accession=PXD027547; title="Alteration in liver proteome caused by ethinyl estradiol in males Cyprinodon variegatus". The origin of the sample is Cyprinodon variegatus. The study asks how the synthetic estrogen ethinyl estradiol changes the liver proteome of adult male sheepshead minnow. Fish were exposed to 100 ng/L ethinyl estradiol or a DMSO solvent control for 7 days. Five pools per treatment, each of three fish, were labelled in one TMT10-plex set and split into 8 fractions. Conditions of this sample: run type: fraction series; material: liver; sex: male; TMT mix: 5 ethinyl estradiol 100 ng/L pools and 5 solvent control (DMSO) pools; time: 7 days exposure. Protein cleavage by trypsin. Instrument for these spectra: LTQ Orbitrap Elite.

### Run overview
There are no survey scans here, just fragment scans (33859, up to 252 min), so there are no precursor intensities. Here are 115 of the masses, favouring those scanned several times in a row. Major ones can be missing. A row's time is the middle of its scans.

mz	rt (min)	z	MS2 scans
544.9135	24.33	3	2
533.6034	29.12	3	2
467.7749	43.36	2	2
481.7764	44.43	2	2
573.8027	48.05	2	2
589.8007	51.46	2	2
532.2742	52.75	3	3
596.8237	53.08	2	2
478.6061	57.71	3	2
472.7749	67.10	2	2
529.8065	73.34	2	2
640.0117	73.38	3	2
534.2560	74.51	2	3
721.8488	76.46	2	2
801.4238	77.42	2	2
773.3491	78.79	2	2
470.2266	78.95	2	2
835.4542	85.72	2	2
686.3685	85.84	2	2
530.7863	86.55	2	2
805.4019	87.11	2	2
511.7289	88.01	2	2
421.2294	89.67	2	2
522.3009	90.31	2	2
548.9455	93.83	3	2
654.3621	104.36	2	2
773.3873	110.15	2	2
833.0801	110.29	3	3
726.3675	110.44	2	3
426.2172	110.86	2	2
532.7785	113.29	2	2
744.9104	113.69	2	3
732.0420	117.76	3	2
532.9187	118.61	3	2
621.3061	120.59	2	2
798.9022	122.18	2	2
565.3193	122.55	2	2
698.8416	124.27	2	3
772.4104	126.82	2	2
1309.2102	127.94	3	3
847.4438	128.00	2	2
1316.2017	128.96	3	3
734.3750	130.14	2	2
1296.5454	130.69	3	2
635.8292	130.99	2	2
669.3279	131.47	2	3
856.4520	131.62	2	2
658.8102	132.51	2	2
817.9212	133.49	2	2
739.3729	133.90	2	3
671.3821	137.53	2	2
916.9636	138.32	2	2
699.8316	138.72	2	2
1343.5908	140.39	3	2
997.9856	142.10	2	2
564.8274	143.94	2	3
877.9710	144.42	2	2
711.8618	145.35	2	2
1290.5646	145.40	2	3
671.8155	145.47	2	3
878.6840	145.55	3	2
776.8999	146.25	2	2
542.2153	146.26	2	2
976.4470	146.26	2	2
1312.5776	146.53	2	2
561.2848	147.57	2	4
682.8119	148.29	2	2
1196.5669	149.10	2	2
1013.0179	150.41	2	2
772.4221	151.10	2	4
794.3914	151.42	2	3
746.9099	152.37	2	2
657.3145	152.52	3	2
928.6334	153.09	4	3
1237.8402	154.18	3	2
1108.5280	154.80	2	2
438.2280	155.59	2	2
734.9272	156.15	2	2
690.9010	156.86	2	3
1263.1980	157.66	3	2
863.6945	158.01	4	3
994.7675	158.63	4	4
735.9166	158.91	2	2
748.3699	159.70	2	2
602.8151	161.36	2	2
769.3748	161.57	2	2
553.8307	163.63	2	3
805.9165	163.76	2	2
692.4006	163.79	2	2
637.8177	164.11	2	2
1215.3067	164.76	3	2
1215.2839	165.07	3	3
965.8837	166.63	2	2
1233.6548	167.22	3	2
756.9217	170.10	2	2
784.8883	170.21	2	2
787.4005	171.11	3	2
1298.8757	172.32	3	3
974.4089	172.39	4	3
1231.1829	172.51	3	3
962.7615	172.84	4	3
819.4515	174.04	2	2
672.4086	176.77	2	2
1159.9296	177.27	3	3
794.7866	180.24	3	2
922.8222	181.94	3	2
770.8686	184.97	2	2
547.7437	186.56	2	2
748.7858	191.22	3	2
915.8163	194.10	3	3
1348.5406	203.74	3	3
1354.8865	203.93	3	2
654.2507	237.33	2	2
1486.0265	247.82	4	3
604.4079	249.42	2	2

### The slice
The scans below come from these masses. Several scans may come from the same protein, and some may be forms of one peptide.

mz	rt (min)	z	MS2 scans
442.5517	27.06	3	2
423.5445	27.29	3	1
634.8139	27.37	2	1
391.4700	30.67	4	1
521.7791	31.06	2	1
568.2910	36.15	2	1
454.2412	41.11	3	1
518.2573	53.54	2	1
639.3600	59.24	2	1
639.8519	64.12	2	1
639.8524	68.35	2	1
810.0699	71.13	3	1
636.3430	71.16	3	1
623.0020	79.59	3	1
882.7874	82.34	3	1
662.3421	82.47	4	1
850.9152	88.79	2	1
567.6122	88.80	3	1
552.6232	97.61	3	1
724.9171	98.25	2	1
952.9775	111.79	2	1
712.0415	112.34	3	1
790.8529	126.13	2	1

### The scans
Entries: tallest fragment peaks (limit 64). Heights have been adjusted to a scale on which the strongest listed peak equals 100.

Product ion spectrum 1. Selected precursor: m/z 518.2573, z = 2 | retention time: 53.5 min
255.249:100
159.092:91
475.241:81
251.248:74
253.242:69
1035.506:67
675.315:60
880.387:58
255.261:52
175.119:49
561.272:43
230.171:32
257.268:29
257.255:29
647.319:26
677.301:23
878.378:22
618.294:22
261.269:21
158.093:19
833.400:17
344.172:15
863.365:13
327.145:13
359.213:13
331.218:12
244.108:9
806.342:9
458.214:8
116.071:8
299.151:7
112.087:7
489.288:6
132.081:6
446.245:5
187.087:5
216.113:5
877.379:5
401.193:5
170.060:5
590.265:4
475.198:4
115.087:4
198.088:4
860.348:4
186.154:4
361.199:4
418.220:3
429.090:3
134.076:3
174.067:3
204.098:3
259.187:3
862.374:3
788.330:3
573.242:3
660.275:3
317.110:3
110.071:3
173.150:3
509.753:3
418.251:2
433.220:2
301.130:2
Explained peaks: y1 175.119, y2 361.199, y3 418.220, y4 475.241, y5 590.265, y6 677.301, b1 359.213, b2 446.245, b3 561.272, b4 618.294, b5 675.315, y1-17 158.093, y2-17 344.172, y3-17 401.193, y4-17 458.214, y5-17 573.242, y6-17 660.275, a1 331.218, a2 418.251, a5 647.319, parent 1035.506, internal GGW 301.130, internal SDGG 317.110, immonium R-17 112.087, immonium W 159.092, tag ion 230.171
Candidate sequences:
1. [TMT6plex]-ESDGGWR [probable, 95%]

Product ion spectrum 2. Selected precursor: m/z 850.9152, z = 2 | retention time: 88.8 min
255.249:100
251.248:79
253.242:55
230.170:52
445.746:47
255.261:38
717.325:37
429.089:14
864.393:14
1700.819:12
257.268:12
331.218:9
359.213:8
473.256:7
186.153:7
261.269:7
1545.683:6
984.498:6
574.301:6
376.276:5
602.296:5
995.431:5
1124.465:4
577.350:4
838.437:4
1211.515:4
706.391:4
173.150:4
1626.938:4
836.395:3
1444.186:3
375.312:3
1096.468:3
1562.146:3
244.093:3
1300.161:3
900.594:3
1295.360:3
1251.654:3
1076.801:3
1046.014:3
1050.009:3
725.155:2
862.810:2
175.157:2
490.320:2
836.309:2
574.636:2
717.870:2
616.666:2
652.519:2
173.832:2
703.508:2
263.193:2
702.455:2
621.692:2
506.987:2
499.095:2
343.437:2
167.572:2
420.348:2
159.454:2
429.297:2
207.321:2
Explained peaks: y1 376.276, y2 490.320, y3 577.350, y4 706.391, y6 984.498, b1 359.213, b2 473.256, b3 602.296, b4 717.325, b5 864.393, b6 995.431, b7 1124.465, b8 1211.515, a1 331.218, a3 574.301, a5 836.395, parent 1700.819, tag ion 230.170
Candidate sequences:
1. [TMT6plex]-ENEDFMESNK[TMT6plex] [secure, 99%]

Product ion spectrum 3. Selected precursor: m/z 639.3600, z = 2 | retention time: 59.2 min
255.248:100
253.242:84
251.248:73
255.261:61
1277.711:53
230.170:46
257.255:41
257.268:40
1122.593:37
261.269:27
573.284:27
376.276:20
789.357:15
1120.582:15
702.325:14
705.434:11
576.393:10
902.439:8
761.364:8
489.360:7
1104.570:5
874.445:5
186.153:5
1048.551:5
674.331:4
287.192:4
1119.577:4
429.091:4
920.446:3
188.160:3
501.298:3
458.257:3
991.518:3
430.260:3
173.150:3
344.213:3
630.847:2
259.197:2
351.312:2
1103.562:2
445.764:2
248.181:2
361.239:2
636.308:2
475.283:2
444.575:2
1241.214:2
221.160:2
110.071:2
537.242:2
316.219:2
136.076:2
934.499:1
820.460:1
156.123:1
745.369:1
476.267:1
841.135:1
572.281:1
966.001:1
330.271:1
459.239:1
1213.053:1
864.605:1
Explained peaks: y1 376.276, y2 489.360, y3 576.393, y4 705.434, y5 820.460, y6 934.499, y7 991.518, b1 287.192, b2 344.213, b3 458.257, b4 573.284, b5 702.325, b6 789.357, b7 902.439, y6-17^2 459.239, a1 259.197, a2 316.219, a3 430.260, a5 674.331, a6 761.364, a7 874.445, parent-17^2 630.847, parent 1277.711, tag ion 230.170
Candidate sequences:
1. [TMT6plex]-GGNDESLK[TMT6plex] [secure, 99%]

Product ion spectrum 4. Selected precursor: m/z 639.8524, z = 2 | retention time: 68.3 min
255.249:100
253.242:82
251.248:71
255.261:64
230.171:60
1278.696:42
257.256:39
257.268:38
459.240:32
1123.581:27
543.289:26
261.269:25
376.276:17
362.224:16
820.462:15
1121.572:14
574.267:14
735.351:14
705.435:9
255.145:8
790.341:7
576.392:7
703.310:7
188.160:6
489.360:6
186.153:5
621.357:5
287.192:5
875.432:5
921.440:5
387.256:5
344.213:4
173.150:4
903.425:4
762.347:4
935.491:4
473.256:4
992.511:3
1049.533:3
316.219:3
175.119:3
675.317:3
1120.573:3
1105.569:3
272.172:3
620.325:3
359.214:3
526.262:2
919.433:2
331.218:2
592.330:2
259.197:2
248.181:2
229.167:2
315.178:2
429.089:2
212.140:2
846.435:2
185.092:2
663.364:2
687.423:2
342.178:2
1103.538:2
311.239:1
Compared with scan 3, this peptide measures about 0.98 Da heavier. The peaks in common include that scan's b1, b2, y1, y2, y3, y4 and y5. Moved by the same mass: scan 3's b3 to 459.240, b4 to 574.267, b5 to 703.310, b6 to 790.341, b7 to 903.425.
Explained peaks: y1 376.276, y2 489.360, y3 576.392, y4 705.435, y5 820.462, y6 935.491, y7 992.511, b1 287.192, b2 344.213, b3 459.240, b4 574.267, b5 703.310, b6 790.341, b7 903.425, y4-18 687.423, a1 259.197, a2 316.219, a5 675.317, a6 762.347, a7 875.432, parent 1278.696, tag ion 230.171
Candidate sequences:
1. [TMT6plex]-GGN[Deamidated]DESLK[TMT6plex] [secure, 99%]

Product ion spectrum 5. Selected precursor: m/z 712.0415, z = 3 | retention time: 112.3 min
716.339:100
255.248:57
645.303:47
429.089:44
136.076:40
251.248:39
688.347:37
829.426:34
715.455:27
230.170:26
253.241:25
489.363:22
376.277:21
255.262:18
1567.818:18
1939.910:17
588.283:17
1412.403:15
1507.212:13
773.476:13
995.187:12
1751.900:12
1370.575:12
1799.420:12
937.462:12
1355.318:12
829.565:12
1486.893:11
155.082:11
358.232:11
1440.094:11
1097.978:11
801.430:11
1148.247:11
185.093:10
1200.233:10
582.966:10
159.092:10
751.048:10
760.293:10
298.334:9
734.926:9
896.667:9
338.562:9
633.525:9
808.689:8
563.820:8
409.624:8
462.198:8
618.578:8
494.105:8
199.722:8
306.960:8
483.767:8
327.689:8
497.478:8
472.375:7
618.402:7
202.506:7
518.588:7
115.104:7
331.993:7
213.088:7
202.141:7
Explained peaks: y1 376.277, y2 489.363, y3 618.402, y4 715.455, y4^2 358.232, b3 588.283, b4 645.303, b5 716.339, b6 829.426, a5 688.347, a6 801.430, immonium Y 136.076, tag ion 230.170
Candidate sequences:
1. [TMT6plex]-DNEGALYPDGTGPELK[TMT6plex] [secure, 99%]

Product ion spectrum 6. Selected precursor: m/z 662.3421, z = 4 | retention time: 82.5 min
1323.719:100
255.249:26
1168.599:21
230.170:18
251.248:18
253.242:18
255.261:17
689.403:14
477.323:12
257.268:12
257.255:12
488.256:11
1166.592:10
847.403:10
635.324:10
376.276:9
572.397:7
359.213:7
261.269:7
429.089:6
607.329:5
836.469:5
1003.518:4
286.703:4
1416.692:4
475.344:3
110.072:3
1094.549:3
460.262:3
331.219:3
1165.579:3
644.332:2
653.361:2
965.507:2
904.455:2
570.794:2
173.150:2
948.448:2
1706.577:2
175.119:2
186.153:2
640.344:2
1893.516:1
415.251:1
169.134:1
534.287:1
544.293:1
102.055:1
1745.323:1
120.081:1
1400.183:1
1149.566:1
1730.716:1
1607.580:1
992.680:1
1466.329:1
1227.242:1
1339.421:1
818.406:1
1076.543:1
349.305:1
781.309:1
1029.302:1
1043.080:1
Explained peaks: y1 376.276, y2 475.344, y3 572.397, y3^2 286.703, b3 415.251, b4 544.293, b8 904.455, b9 1003.518, b10^2 570.794, b11^2 644.332, b12 1416.692, b11-18^2 635.324, immonium E 102.055, immonium H 110.072, immonium F 120.081, tag ion 230.170
Candidate sequences:
1. [TMT6plex]-GAGETTGTVHFEQENESAPVK[TMT6plex] [probable, 90%]

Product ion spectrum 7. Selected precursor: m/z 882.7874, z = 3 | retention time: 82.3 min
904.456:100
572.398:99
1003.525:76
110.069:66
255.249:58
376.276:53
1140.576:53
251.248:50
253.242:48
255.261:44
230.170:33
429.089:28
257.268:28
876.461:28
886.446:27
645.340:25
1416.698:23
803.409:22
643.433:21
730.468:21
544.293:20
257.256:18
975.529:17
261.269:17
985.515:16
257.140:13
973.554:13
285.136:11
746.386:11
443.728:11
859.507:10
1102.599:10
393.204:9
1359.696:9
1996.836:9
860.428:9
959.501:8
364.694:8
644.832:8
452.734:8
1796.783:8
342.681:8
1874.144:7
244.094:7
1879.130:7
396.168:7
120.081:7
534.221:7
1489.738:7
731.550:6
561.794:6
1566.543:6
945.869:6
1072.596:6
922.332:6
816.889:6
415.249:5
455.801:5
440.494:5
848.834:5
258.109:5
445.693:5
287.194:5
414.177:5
Same neutral mass as scan 6, in a different charge state and at about the same time. The peaks in common include that scan's b3, b4, b8, b9, b12, y1 and y3.
Explained peaks: y1 376.276, y3 572.398, y4 643.433, y5 730.468, y6 859.507, y7 973.554, y8 1102.599, y10 1359.696, b1 287.194, b3 415.249, b4 544.293, b5 645.340, b6 746.386, b7 803.409, b8 904.456, b9 1003.525, b10 1140.576, b12 1416.698, y11-17 1489.738, b8-18 886.446, b9-18 985.515, b10-18^2 561.794, a8 876.461, a9 975.529, internal EN 244.094, internal HF-28 257.140, internal EQ 258.109, internal HF 285.136, internal HFE-18 396.168, internal HFE 414.177, internal FEQE 534.221, immonium H 110.069, immonium F 120.081, tag ion 230.170
Candidate sequences:
1. [TMT6plex]-GAGETTGTVHFEQENESAPVK[TMT6plex] [secure, 99%]

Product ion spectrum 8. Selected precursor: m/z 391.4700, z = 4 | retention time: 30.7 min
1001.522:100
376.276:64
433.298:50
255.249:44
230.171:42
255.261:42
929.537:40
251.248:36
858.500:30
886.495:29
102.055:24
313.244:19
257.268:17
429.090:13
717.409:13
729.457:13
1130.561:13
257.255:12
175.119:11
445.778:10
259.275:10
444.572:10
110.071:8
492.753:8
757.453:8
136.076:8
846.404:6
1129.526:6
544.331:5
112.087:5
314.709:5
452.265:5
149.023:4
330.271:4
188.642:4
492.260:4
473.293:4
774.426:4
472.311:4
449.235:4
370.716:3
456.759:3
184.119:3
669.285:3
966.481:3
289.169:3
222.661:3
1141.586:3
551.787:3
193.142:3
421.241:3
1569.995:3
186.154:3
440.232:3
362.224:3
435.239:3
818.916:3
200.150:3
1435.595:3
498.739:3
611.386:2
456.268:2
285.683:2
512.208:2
Explained peaks: y1 376.276, y1^2 188.642, y2 433.298, b2 472.311, b3^2 314.709, b4 757.453, b5 886.495, b6 1001.522, b7 1130.561, y3-18 544.331, b3-17 611.386, b4-17^2 370.716, b5-17^2 435.239, b6-18^2 492.260, b6-17^2 492.753, a4 729.457, a5 858.500, immonium E 102.055, immonium R-17 112.087, tag ion 230.171
Candidate sequences:
1. NK[TMT6plex]REEDEGK[TMT6plex] [secure, 99%]

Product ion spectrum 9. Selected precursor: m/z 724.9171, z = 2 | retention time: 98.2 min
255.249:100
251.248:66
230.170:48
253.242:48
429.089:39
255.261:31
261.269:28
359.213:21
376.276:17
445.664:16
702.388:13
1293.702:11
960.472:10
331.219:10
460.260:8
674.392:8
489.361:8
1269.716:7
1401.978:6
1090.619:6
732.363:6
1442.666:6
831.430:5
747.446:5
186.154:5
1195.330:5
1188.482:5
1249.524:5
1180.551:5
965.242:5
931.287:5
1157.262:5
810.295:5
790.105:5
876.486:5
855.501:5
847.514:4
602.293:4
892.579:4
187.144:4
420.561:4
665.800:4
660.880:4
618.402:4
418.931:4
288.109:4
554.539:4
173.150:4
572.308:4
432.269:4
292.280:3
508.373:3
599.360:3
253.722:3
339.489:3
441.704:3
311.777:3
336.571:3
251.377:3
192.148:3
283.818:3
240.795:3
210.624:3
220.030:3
Explained peaks: y1 376.276, y2 489.361, y3 618.402, y4 747.446, y5 876.486, y7 1090.619, b1 359.213, b2 460.260, b4 702.388, b5 831.430, b6 960.472, a1 331.219, a2 432.269, a4 674.392, tag ion 230.170
Candidate sequences:
1. [TMT6plex]-ETLEEEIK[TMT6plex] [secure, 99%]

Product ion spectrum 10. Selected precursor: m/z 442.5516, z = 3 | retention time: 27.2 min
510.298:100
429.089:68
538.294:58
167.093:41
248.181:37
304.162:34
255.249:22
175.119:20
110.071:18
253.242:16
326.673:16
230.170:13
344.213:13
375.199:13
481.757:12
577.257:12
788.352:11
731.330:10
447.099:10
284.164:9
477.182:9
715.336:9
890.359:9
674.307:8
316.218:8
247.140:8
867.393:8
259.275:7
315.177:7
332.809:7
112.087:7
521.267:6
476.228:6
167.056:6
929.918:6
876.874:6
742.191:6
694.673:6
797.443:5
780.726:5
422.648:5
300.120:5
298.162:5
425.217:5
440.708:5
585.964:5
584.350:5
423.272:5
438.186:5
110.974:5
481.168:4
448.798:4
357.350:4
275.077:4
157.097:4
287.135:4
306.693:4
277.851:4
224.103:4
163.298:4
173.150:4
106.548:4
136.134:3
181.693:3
Explained peaks: y1 175.119, y2 304.162, y3 375.199, y5 577.257, y6 674.307, y7 731.330, y8 788.352, b1 344.213, b2 538.294, b3^2 298.162, b4^2 326.673, b7^2 476.228, y2-17 287.135, b2-17 521.267, a1 316.218, a2 510.298, internal PSD 300.120, immonium H 110.071, immonium R-17 112.087, tag ion 230.170
Candidate sequences:
1. [TMT6plex]-NH[Carbamidomethyl]GGPSDAER [probable, 90%]

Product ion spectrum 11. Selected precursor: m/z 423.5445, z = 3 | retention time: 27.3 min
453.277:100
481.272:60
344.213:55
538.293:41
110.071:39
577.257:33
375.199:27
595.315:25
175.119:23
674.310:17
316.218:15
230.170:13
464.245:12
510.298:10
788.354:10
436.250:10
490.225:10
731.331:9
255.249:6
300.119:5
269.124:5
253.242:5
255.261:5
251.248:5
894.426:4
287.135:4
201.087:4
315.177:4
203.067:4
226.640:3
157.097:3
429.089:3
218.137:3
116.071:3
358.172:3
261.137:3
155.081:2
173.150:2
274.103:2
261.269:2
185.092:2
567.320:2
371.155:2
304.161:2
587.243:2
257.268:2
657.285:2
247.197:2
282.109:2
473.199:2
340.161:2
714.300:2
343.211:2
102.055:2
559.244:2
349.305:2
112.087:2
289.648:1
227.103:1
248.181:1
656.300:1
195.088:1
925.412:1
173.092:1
Relative to scan 10, the neutral mass is about 57.02 Da lighter. The peaks in common include that scan's b1, y1, y2, y3, y5, y6, y7 and y8. Moved by the same mass: scan 10's b2 to 481.272.
Explained peaks: y1 175.119, y2 304.161, y3 375.199, y4 490.225, y5 577.257, y6 674.310, y7 731.331, y8 788.354, y9 925.412, b1 344.213, b2 481.272, b3 538.293, b4 595.315, b7 894.426, y2-17 287.135, y3-17 358.172, y4-17 473.199, y5-18 559.244, y6-18 656.300, y6-17 657.285, y7-17 714.300, b2-17 464.245, b3-17^2 261.137, b4-17^2 289.648, a1 316.218, a2 453.277, a3 510.298, a4 567.320, internal GP 155.081, internal PS-28 157.097, internal AE-28 173.092, internal PS 185.092, internal HG 195.088, internal AE 201.087, internal SD 203.067, internal SDA 274.103, internal PSD-18 282.109, internal PSD 300.119, internal PSDA 371.155, immonium E 102.055, immonium H 110.071, immonium R-17 112.087, tag ion 230.170
Candidate sequences:
1. [TMT6plex]-NHGGPSDAER [secure, 99%]

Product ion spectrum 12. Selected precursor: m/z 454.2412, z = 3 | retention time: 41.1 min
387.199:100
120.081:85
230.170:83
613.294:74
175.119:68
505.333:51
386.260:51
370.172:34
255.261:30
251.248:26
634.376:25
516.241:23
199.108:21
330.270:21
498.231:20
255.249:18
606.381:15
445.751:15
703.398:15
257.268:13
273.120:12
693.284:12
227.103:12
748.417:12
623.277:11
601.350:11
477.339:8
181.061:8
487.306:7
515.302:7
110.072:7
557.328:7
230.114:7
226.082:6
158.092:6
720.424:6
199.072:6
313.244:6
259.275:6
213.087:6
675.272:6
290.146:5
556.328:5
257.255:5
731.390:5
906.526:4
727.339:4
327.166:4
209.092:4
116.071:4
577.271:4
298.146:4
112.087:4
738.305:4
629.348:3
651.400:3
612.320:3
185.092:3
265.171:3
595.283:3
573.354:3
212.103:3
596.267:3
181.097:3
Explained peaks: y1 175.119, y2 290.146, y3 387.199, y4 516.241, y5 613.294, y6 727.339, b2 505.333, b3 634.376, b4 748.417, y1-17 158.092, y2-17 273.120, y3-17 370.172, y4-18 498.231, y5-18 595.283, y5-17 596.267, y5-18^2 298.146, b4-17 731.390, a2 477.339, a3 606.381, a4 720.424, internal PD-28 185.092, internal PE-28 199.108, internal PE-18 209.092, internal NP 212.103, internal PD 213.087, internal PE 227.103, internal K[TMT6plex]E 487.306, internal K[TMT6plex]EN 601.350, immonium R-17 112.087, immonium F 120.081, tag ion 230.170
Candidate sequences:
1. FK[TMT6plex]ENPEPDR [secure, 99%]

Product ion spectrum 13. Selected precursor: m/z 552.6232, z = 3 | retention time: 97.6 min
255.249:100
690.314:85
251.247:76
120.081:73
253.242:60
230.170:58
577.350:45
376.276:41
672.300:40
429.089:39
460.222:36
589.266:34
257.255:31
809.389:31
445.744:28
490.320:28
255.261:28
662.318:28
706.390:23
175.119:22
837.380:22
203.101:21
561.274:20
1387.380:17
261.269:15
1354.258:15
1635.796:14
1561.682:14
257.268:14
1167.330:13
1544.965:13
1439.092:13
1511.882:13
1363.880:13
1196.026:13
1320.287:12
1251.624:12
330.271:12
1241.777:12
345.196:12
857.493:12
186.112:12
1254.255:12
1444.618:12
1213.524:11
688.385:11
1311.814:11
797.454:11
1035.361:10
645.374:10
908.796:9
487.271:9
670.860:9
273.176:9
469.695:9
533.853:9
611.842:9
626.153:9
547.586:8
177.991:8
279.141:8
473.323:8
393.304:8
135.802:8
Explained peaks: y1 376.276, y2 490.320, y3 577.350, y4 706.390, b1 345.196, b2 460.222, b3 589.266, b4 690.314, b5 837.380, y4-18 688.385, b4-18 672.300, a3 561.274, a4 662.318, a5 809.389, immonium F 120.081, tag ion 230.170
Candidate sequences:
1. [TMT6plex]-DDETFIESNK[TMT6plex] [secure, 99%]

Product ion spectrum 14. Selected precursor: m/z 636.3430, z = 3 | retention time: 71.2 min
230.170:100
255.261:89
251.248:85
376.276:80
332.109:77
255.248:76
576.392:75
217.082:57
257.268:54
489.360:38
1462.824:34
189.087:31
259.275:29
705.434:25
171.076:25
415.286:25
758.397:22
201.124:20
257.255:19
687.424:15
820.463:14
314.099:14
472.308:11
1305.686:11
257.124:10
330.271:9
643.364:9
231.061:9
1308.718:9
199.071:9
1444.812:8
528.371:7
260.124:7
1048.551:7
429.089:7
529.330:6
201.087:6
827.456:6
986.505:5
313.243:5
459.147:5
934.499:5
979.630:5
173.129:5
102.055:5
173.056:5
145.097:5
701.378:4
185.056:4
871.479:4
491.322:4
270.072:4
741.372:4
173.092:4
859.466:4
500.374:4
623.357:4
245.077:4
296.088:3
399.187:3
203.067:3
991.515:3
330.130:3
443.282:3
Compared with scan 3, this peptide measures about 629.30 Da heavier. Recurring here: scan 3's y1, y2, y3, y4, y5 and y6.
Explained peaks: y1 376.276, y2 489.360, y3 576.392, y4 705.434, y5 820.463, y6 934.499, y8 1048.551, y10 1462.824, b2 217.082, b3 332.109, b6 859.466, y4-18 687.424, y10-18 1444.812, b2-18 199.071, b3-18 314.099, a2 189.087, internal GK[TMT6plex]G 472.308, internal LGK[TMT6plex] 528.371, internal GK[TMT6plex]GG 529.330, immonium E 102.055, tag ion 230.170
Candidate sequences:
1. TDDLGK[TMT6plex]GGNDESLK[TMT6plex] [secure, 99%]

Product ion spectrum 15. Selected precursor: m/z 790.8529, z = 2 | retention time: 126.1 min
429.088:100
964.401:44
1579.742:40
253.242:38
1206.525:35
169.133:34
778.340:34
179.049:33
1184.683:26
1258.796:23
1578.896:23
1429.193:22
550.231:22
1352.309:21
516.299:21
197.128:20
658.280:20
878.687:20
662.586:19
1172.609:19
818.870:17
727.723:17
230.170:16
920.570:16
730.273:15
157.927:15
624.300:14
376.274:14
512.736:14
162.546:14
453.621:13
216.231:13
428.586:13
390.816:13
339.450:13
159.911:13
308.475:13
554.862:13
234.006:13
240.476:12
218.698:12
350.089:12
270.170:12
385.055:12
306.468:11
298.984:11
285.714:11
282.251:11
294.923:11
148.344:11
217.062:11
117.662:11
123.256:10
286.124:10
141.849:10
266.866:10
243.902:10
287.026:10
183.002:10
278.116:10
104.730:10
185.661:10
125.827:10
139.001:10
Explained peaks: y1 179.049, y2 278.116, b2 550.231, b4 778.340, b6 964.401, b8 1206.525, tag ion 230.170
Candidate sequences:
1. [TMT6plex]-C[Carbamidomethyl]C[Carbamidomethyl]LDEGLEPVC[Carbamidomethyl] [secure, 99%]

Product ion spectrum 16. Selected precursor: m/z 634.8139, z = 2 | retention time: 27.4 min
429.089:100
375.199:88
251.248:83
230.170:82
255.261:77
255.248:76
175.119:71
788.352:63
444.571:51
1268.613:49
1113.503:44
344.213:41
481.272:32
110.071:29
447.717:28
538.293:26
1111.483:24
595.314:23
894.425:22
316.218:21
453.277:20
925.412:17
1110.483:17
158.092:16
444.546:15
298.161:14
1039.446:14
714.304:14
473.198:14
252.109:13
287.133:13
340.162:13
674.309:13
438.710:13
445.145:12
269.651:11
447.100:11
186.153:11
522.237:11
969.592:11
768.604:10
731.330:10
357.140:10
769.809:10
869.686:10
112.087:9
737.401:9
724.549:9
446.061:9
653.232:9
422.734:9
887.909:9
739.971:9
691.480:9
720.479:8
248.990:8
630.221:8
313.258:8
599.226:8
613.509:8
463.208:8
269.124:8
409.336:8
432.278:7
Same neutral mass as scan 11, at another charge and at about the same time. Recurring here: scan 11's b4, b7, y1, y3, y6, y7, y8 and y9.
Explained peaks: y1 175.119, y3 375.199, y6 674.309, y7 731.330, y8 788.352, y9 925.412, y9^2 463.208, b1 344.213, b2 481.272, b3 538.293, b4 595.314, b7 894.425, b7^2 447.717, y1-17 158.092, y2-17 287.133, y4-17 473.198, y7-17 714.304, b7-18^2 438.710, a1 316.218, a2 453.277, parent 1268.613, internal HGG 252.109, internal GPSD 357.140, immonium H 110.071, immonium R-17 112.087, tag ion 230.170
Candidate sequences:
1. [TMT6plex]-NHGGPSDAER [secure, 99%]

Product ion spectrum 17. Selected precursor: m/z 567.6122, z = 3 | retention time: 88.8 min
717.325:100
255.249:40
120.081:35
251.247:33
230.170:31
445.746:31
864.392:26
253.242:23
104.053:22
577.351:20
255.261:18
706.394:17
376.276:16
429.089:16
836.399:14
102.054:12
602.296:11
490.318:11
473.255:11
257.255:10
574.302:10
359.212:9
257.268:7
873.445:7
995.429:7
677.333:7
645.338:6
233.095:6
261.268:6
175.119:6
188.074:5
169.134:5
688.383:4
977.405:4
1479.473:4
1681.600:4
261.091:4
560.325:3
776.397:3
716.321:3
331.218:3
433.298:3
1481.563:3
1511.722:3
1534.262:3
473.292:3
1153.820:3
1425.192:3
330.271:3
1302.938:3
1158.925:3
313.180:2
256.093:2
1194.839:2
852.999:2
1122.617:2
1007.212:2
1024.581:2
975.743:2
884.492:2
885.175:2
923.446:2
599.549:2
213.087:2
Same neutral mass as scan 2, at another charge and at about the same time. The peaks in common include scan 2's b3, b4, b5, b6, y1, y2, y3 and y4.
Explained peaks: y1 376.276, y2 490.318, y3 577.351, y4 706.394, b1 359.212, b2 473.255, b3 602.296, b4 717.325, b5 864.392, b6 995.429, y2-17 473.292, y3-17 560.325, y4-18 688.383, a1 331.218, a3 574.302, a5 836.399, internal ME-28 233.095, internal ME 261.091, immonium E 102.054, immonium M 104.053, immonium F 120.081, tag ion 230.170
Candidate sequences:
1. [TMT6plex]-ENEDFMESNK[TMT6plex] [secure, 99%]

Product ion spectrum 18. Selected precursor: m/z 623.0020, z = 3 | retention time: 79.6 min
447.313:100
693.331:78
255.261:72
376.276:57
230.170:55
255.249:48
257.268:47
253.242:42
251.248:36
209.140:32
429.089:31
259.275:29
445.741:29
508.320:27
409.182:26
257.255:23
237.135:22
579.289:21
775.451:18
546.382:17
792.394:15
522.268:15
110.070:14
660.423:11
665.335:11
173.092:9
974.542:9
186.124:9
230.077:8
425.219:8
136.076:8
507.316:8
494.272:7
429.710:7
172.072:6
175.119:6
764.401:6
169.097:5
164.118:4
Explained peaks: y1 376.276, y2 447.313, y3 546.382, y4 660.423, y5 775.451, y8 974.542, b2 237.135, b4 409.182, b5 522.268, b6 579.289, b7 693.331, b8 792.394, a2 209.140, a5 494.272, a7 665.335, a8 764.401, internal GN 172.072, internal TA 173.092, internal DN 230.077, immonium H 110.070, tag ion 230.170
Candidate sequences:
1. HVGDLGNVTAGADNVAK[TMT6plex] [secure, 99%]

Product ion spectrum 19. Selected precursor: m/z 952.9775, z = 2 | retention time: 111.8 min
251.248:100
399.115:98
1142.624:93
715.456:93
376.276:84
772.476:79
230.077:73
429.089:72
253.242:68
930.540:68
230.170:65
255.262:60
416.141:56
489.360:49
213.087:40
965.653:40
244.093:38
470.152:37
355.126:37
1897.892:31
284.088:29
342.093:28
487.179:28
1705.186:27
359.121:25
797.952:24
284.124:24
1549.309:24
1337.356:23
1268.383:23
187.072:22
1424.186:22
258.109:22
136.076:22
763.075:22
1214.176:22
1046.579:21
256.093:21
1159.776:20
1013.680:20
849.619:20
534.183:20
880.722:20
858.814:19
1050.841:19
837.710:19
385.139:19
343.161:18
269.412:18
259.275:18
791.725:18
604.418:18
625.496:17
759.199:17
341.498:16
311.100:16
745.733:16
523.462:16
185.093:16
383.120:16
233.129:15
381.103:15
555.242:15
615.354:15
Relative to scan 5, the neutral mass is about 229.16 Da lighter. Shared peaks include scan 5's y1, y2 and y4. Shifted by that mass: scan 5's b3 to 359.121, b4 to 416.141, b5 to 487.179.
Explained peaks: y1 376.276, y2 489.360, y4 715.456, y5 772.476, y7 930.540, y9 1142.624, b2 230.077, b3 359.121, b4 416.141, b5 487.179, b3-17 342.093, b4-17 399.115, b5-17 470.152, internal EGA 258.109, internal GPE 284.124, immonium Y 136.076, tag ion 230.170
Candidate sequences:
1. DNEGALYPDGTGPELK[TMT6plex] [secure, 99%]

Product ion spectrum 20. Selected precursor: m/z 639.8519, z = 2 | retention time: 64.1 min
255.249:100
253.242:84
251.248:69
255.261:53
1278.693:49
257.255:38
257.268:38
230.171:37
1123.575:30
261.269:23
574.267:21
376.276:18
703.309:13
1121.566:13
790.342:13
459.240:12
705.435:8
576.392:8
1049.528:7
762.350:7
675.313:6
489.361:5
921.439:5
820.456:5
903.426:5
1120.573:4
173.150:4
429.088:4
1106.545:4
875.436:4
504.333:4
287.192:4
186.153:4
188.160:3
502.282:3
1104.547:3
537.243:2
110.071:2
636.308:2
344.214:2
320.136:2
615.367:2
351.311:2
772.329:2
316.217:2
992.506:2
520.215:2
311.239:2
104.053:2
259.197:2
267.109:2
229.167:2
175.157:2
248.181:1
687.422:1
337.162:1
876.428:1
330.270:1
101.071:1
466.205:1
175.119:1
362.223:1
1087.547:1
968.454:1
The same precursor as scan 4, but 4 min earlier. Recurring here: that scan's b6, b7, y1, y2, y3, y4, y5 and y7.
Explained peaks: y1 376.276, y2 489.361, y3 576.392, y4 705.435, y5 820.456, y7 992.506, b1 287.192, b2 344.214, b3 459.240, b4 574.267, b5 703.309, b6 790.342, b7 903.426, y4-18 687.422, b6-18 772.329, a1 259.197, a2 316.217, a5 675.313, a6 762.350, a7 875.436, parent 1278.693, tag ion 230.171
Candidate sequences:
1. [TMT6plex]-GGN[Deamidated]DESLK[TMT6plex] [secure, 99%]

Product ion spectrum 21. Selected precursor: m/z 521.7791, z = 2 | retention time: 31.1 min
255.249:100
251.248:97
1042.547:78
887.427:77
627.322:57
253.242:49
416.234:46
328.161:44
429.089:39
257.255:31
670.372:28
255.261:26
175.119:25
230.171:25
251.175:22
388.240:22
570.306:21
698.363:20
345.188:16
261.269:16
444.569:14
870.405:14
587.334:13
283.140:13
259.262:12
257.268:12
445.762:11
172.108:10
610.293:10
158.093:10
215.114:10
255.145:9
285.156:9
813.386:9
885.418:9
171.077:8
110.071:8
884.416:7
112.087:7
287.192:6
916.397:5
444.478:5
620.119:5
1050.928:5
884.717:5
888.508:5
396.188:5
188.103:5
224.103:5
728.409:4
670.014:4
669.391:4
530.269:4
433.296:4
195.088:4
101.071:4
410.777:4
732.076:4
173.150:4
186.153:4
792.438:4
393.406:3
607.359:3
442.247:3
Explained peaks: y1 175.119, y5 570.306, y6 627.322, b1 287.192, b2 416.234, y1-17 158.093, y2-17 255.145, y6-17 610.293, a2 388.240, parent 1042.547, immonium Q 101.071, immonium R-17 112.087, tag ion 230.171
Candidate sequences:
1. [TMT6plex]-GEGQP[Oxidation]GPR [favoured, 65%]
2. [TMT6plex]-GEGQPGP[Oxidation]R [outside chance, 5%]
3. something unlisted [outside chance, 30%]
The peaks do not settle the modification site.

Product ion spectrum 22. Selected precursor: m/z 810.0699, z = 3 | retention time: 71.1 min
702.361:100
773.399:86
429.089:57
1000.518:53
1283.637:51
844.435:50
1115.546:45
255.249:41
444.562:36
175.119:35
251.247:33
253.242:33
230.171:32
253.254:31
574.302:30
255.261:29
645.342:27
Explained peaks: y1 175.119, y9 1000.518, y10 1115.546, y12 1283.637, b3 574.302, b4 645.342, b5 702.361, b6 773.399, b7 844.435, tag ion 230.171
Candidate sequences:
1. [TMT6plex]-TNEAGAAATEPAN[Deamidated]GEQQNVVAR [probable, 90%]

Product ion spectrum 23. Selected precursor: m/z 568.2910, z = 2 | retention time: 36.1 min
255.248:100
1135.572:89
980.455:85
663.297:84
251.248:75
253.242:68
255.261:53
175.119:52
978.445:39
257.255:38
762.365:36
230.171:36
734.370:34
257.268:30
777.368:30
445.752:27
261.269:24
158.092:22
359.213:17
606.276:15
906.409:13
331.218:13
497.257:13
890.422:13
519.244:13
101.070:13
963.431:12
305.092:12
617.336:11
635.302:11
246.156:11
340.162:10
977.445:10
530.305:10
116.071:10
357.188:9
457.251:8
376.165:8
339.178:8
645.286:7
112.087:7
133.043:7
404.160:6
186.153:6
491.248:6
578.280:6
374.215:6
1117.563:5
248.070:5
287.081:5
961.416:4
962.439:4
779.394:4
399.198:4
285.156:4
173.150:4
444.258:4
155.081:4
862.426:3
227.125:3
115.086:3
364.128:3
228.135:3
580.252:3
Explained peaks: y1 175.119, y2 246.156, y3 374.215, y5 530.305, y6 617.336, y7 777.368, b1 359.213, b2 519.244, b3 606.276, b4 663.297, b5 762.365, b6 890.422, y1-17 158.092, y3-17 357.188, b4-18 645.286, a1 331.218, a2 491.248, a3 578.280, a4 635.302, a5 734.370, a6 862.426, parent 1135.572, internal GVQ 285.156, internal C[Carbamidomethyl]SG-18 287.081, internal C[Carbamidomethyl]SG 305.092, internal C[Carbamidomethyl]SGV 404.160, immonium Q 101.070, immonium R-17 112.087, immonium C(cam) 133.043, tag ion 230.171
Candidate sequences:
1. [TMT6plex]-EC[Carbamidomethyl]SGVQAR [secure, 99%]

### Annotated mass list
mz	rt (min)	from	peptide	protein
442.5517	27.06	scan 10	[TMT6plex]-NH[Carbamidomethyl]GGPSDAER	Superoxide dismutase [Cu-Zn] (A0A3Q2EED7)
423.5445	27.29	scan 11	[TMT6plex]-NHGGPSDAER	Superoxide dismutase [Cu-Zn] (A0A3Q2EED7)
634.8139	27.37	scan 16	[TMT6plex]-NHGGPSDAER	Superoxide dismutase [Cu-Zn] (A0A3Q2EED7)
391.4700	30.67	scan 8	NK[TMT6plex]REEDEGK[TMT6plex]	Sodium/potassium-transporting ATPase subunit beta (A0A3Q2DP49)
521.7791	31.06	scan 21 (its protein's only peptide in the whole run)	[TMT6plex]-GEGQP[Oxidation]GPR (uncertain)	Collagen alpha-1(XVIII) chain-like (A0A3Q2CG30), if the peptide is right (rests on one peptide)
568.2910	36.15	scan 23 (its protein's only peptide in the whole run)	[TMT6plex]-EC[Carbamidomethyl]SGVQAR	NADH dehydrogenase [ubiquinone] 1 alpha subcomplex subunit 2 (A0A3Q2DB63) (rests on one peptide)
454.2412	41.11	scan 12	FK[TMT6plex]ENPEPDR	Flavin-containing monooxygenase (A0A3Q2FPE0)
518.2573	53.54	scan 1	[TMT6plex]-ESDGGWR	Sodium/potassium-transporting ATPase subunit beta (A0A3Q2DP49)
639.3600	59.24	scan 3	[TMT6plex]-GGNDESLK[TMT6plex]	Superoxide dismutase [Cu-Zn] (A0A3Q2EED7)
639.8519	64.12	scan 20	[TMT6plex]-GGN[Deamidated]DESLK[TMT6plex]	Superoxide dismutase [Cu-Zn] (A0A3Q2EED7)
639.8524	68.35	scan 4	[TMT6plex]-GGN[Deamidated]DESLK[TMT6plex]	Superoxide dismutase [Cu-Zn] (A0A3Q2EED7)
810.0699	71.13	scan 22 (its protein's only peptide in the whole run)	[TMT6plex]-TNEAGAAATEPAN[Deamidated]GEQQNVVAR	Perilipin (A0A3Q2DS47) (rests on one peptide)
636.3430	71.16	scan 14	TDDLGK[TMT6plex]GGNDESLK[TMT6plex]	Superoxide dismutase [Cu-Zn] (A0A3Q2EED7)
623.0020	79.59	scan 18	HVGDLGNVTAGADNVAK[TMT6plex]	Superoxide dismutase [Cu-Zn] (A0A3Q2EED7)
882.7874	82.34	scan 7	[TMT6plex]-GAGETTGTVHFEQENESAPVK[TMT6plex]	Superoxide dismutase [Cu-Zn] (A0A3Q2EED7)
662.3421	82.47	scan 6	[TMT6plex]-GAGETTGTVHFEQENESAPVK[TMT6plex]	Superoxide dismutase [Cu-Zn] (A0A3Q2EED7)
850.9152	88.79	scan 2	[TMT6plex]-ENEDFMESNK[TMT6plex]	ferroxidase (A0A3Q2CWC1)
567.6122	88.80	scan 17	[TMT6plex]-ENEDFMESNK[TMT6plex]	ferroxidase (A0A3Q2CWC1)
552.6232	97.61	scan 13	[TMT6plex]-DDETFIESNK[TMT6plex]	ferroxidase (A0A3Q2CWC1)
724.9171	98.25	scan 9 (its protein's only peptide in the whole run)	[TMT6plex]-ETLEEEIK[TMT6plex]	Programmed cell death 6-interacting protein (A0A3Q2CKJ8) (rests on one peptide)
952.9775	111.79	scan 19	DNEGALYPDGTGPELK[TMT6plex]	ferroxidase (A0A3Q2CWC1)
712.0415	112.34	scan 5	[TMT6plex]-DNEGALYPDGTGPELK[TMT6plex]	ferroxidase (A0A3Q2CWC1)
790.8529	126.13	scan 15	[TMT6plex]-C[Carbamidomethyl]C[Carbamidomethyl]LDEGLEPVC[Carbamidomethyl]	Flavin-containing monooxygenase (A0A3Q2FPE0)

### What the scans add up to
- Scans 1 and 8: 2 peptides of Sodium/potassium-transporting ATPase subunit beta (A0A3Q2DP49). These scans cover residues 6-12 and 215-223 of its 301 residues.
- Scans 2, 5, 13, 17 and 19: 3 peptides of ferroxidase (A0A3Q2CWC1). These scans cover residues 131-146, 251-260 and 951-960 of its 1071 residues.
- Scans 3, 4, 6, 7, 10, 11, 14, 16, 18 and 20: 5 peptides of Superoxide dismutase [Cu-Zn] (A0A3Q2EED7). These scans cover residues 11-31, 71-97 and 124-137 of its 154 residues.
- Scans 12 and 15: 2 peptides of Flavin-containing monooxygenase (A0A3Q2FPE0). These scans cover residues 20-30 and 43-51 of its 153 residues.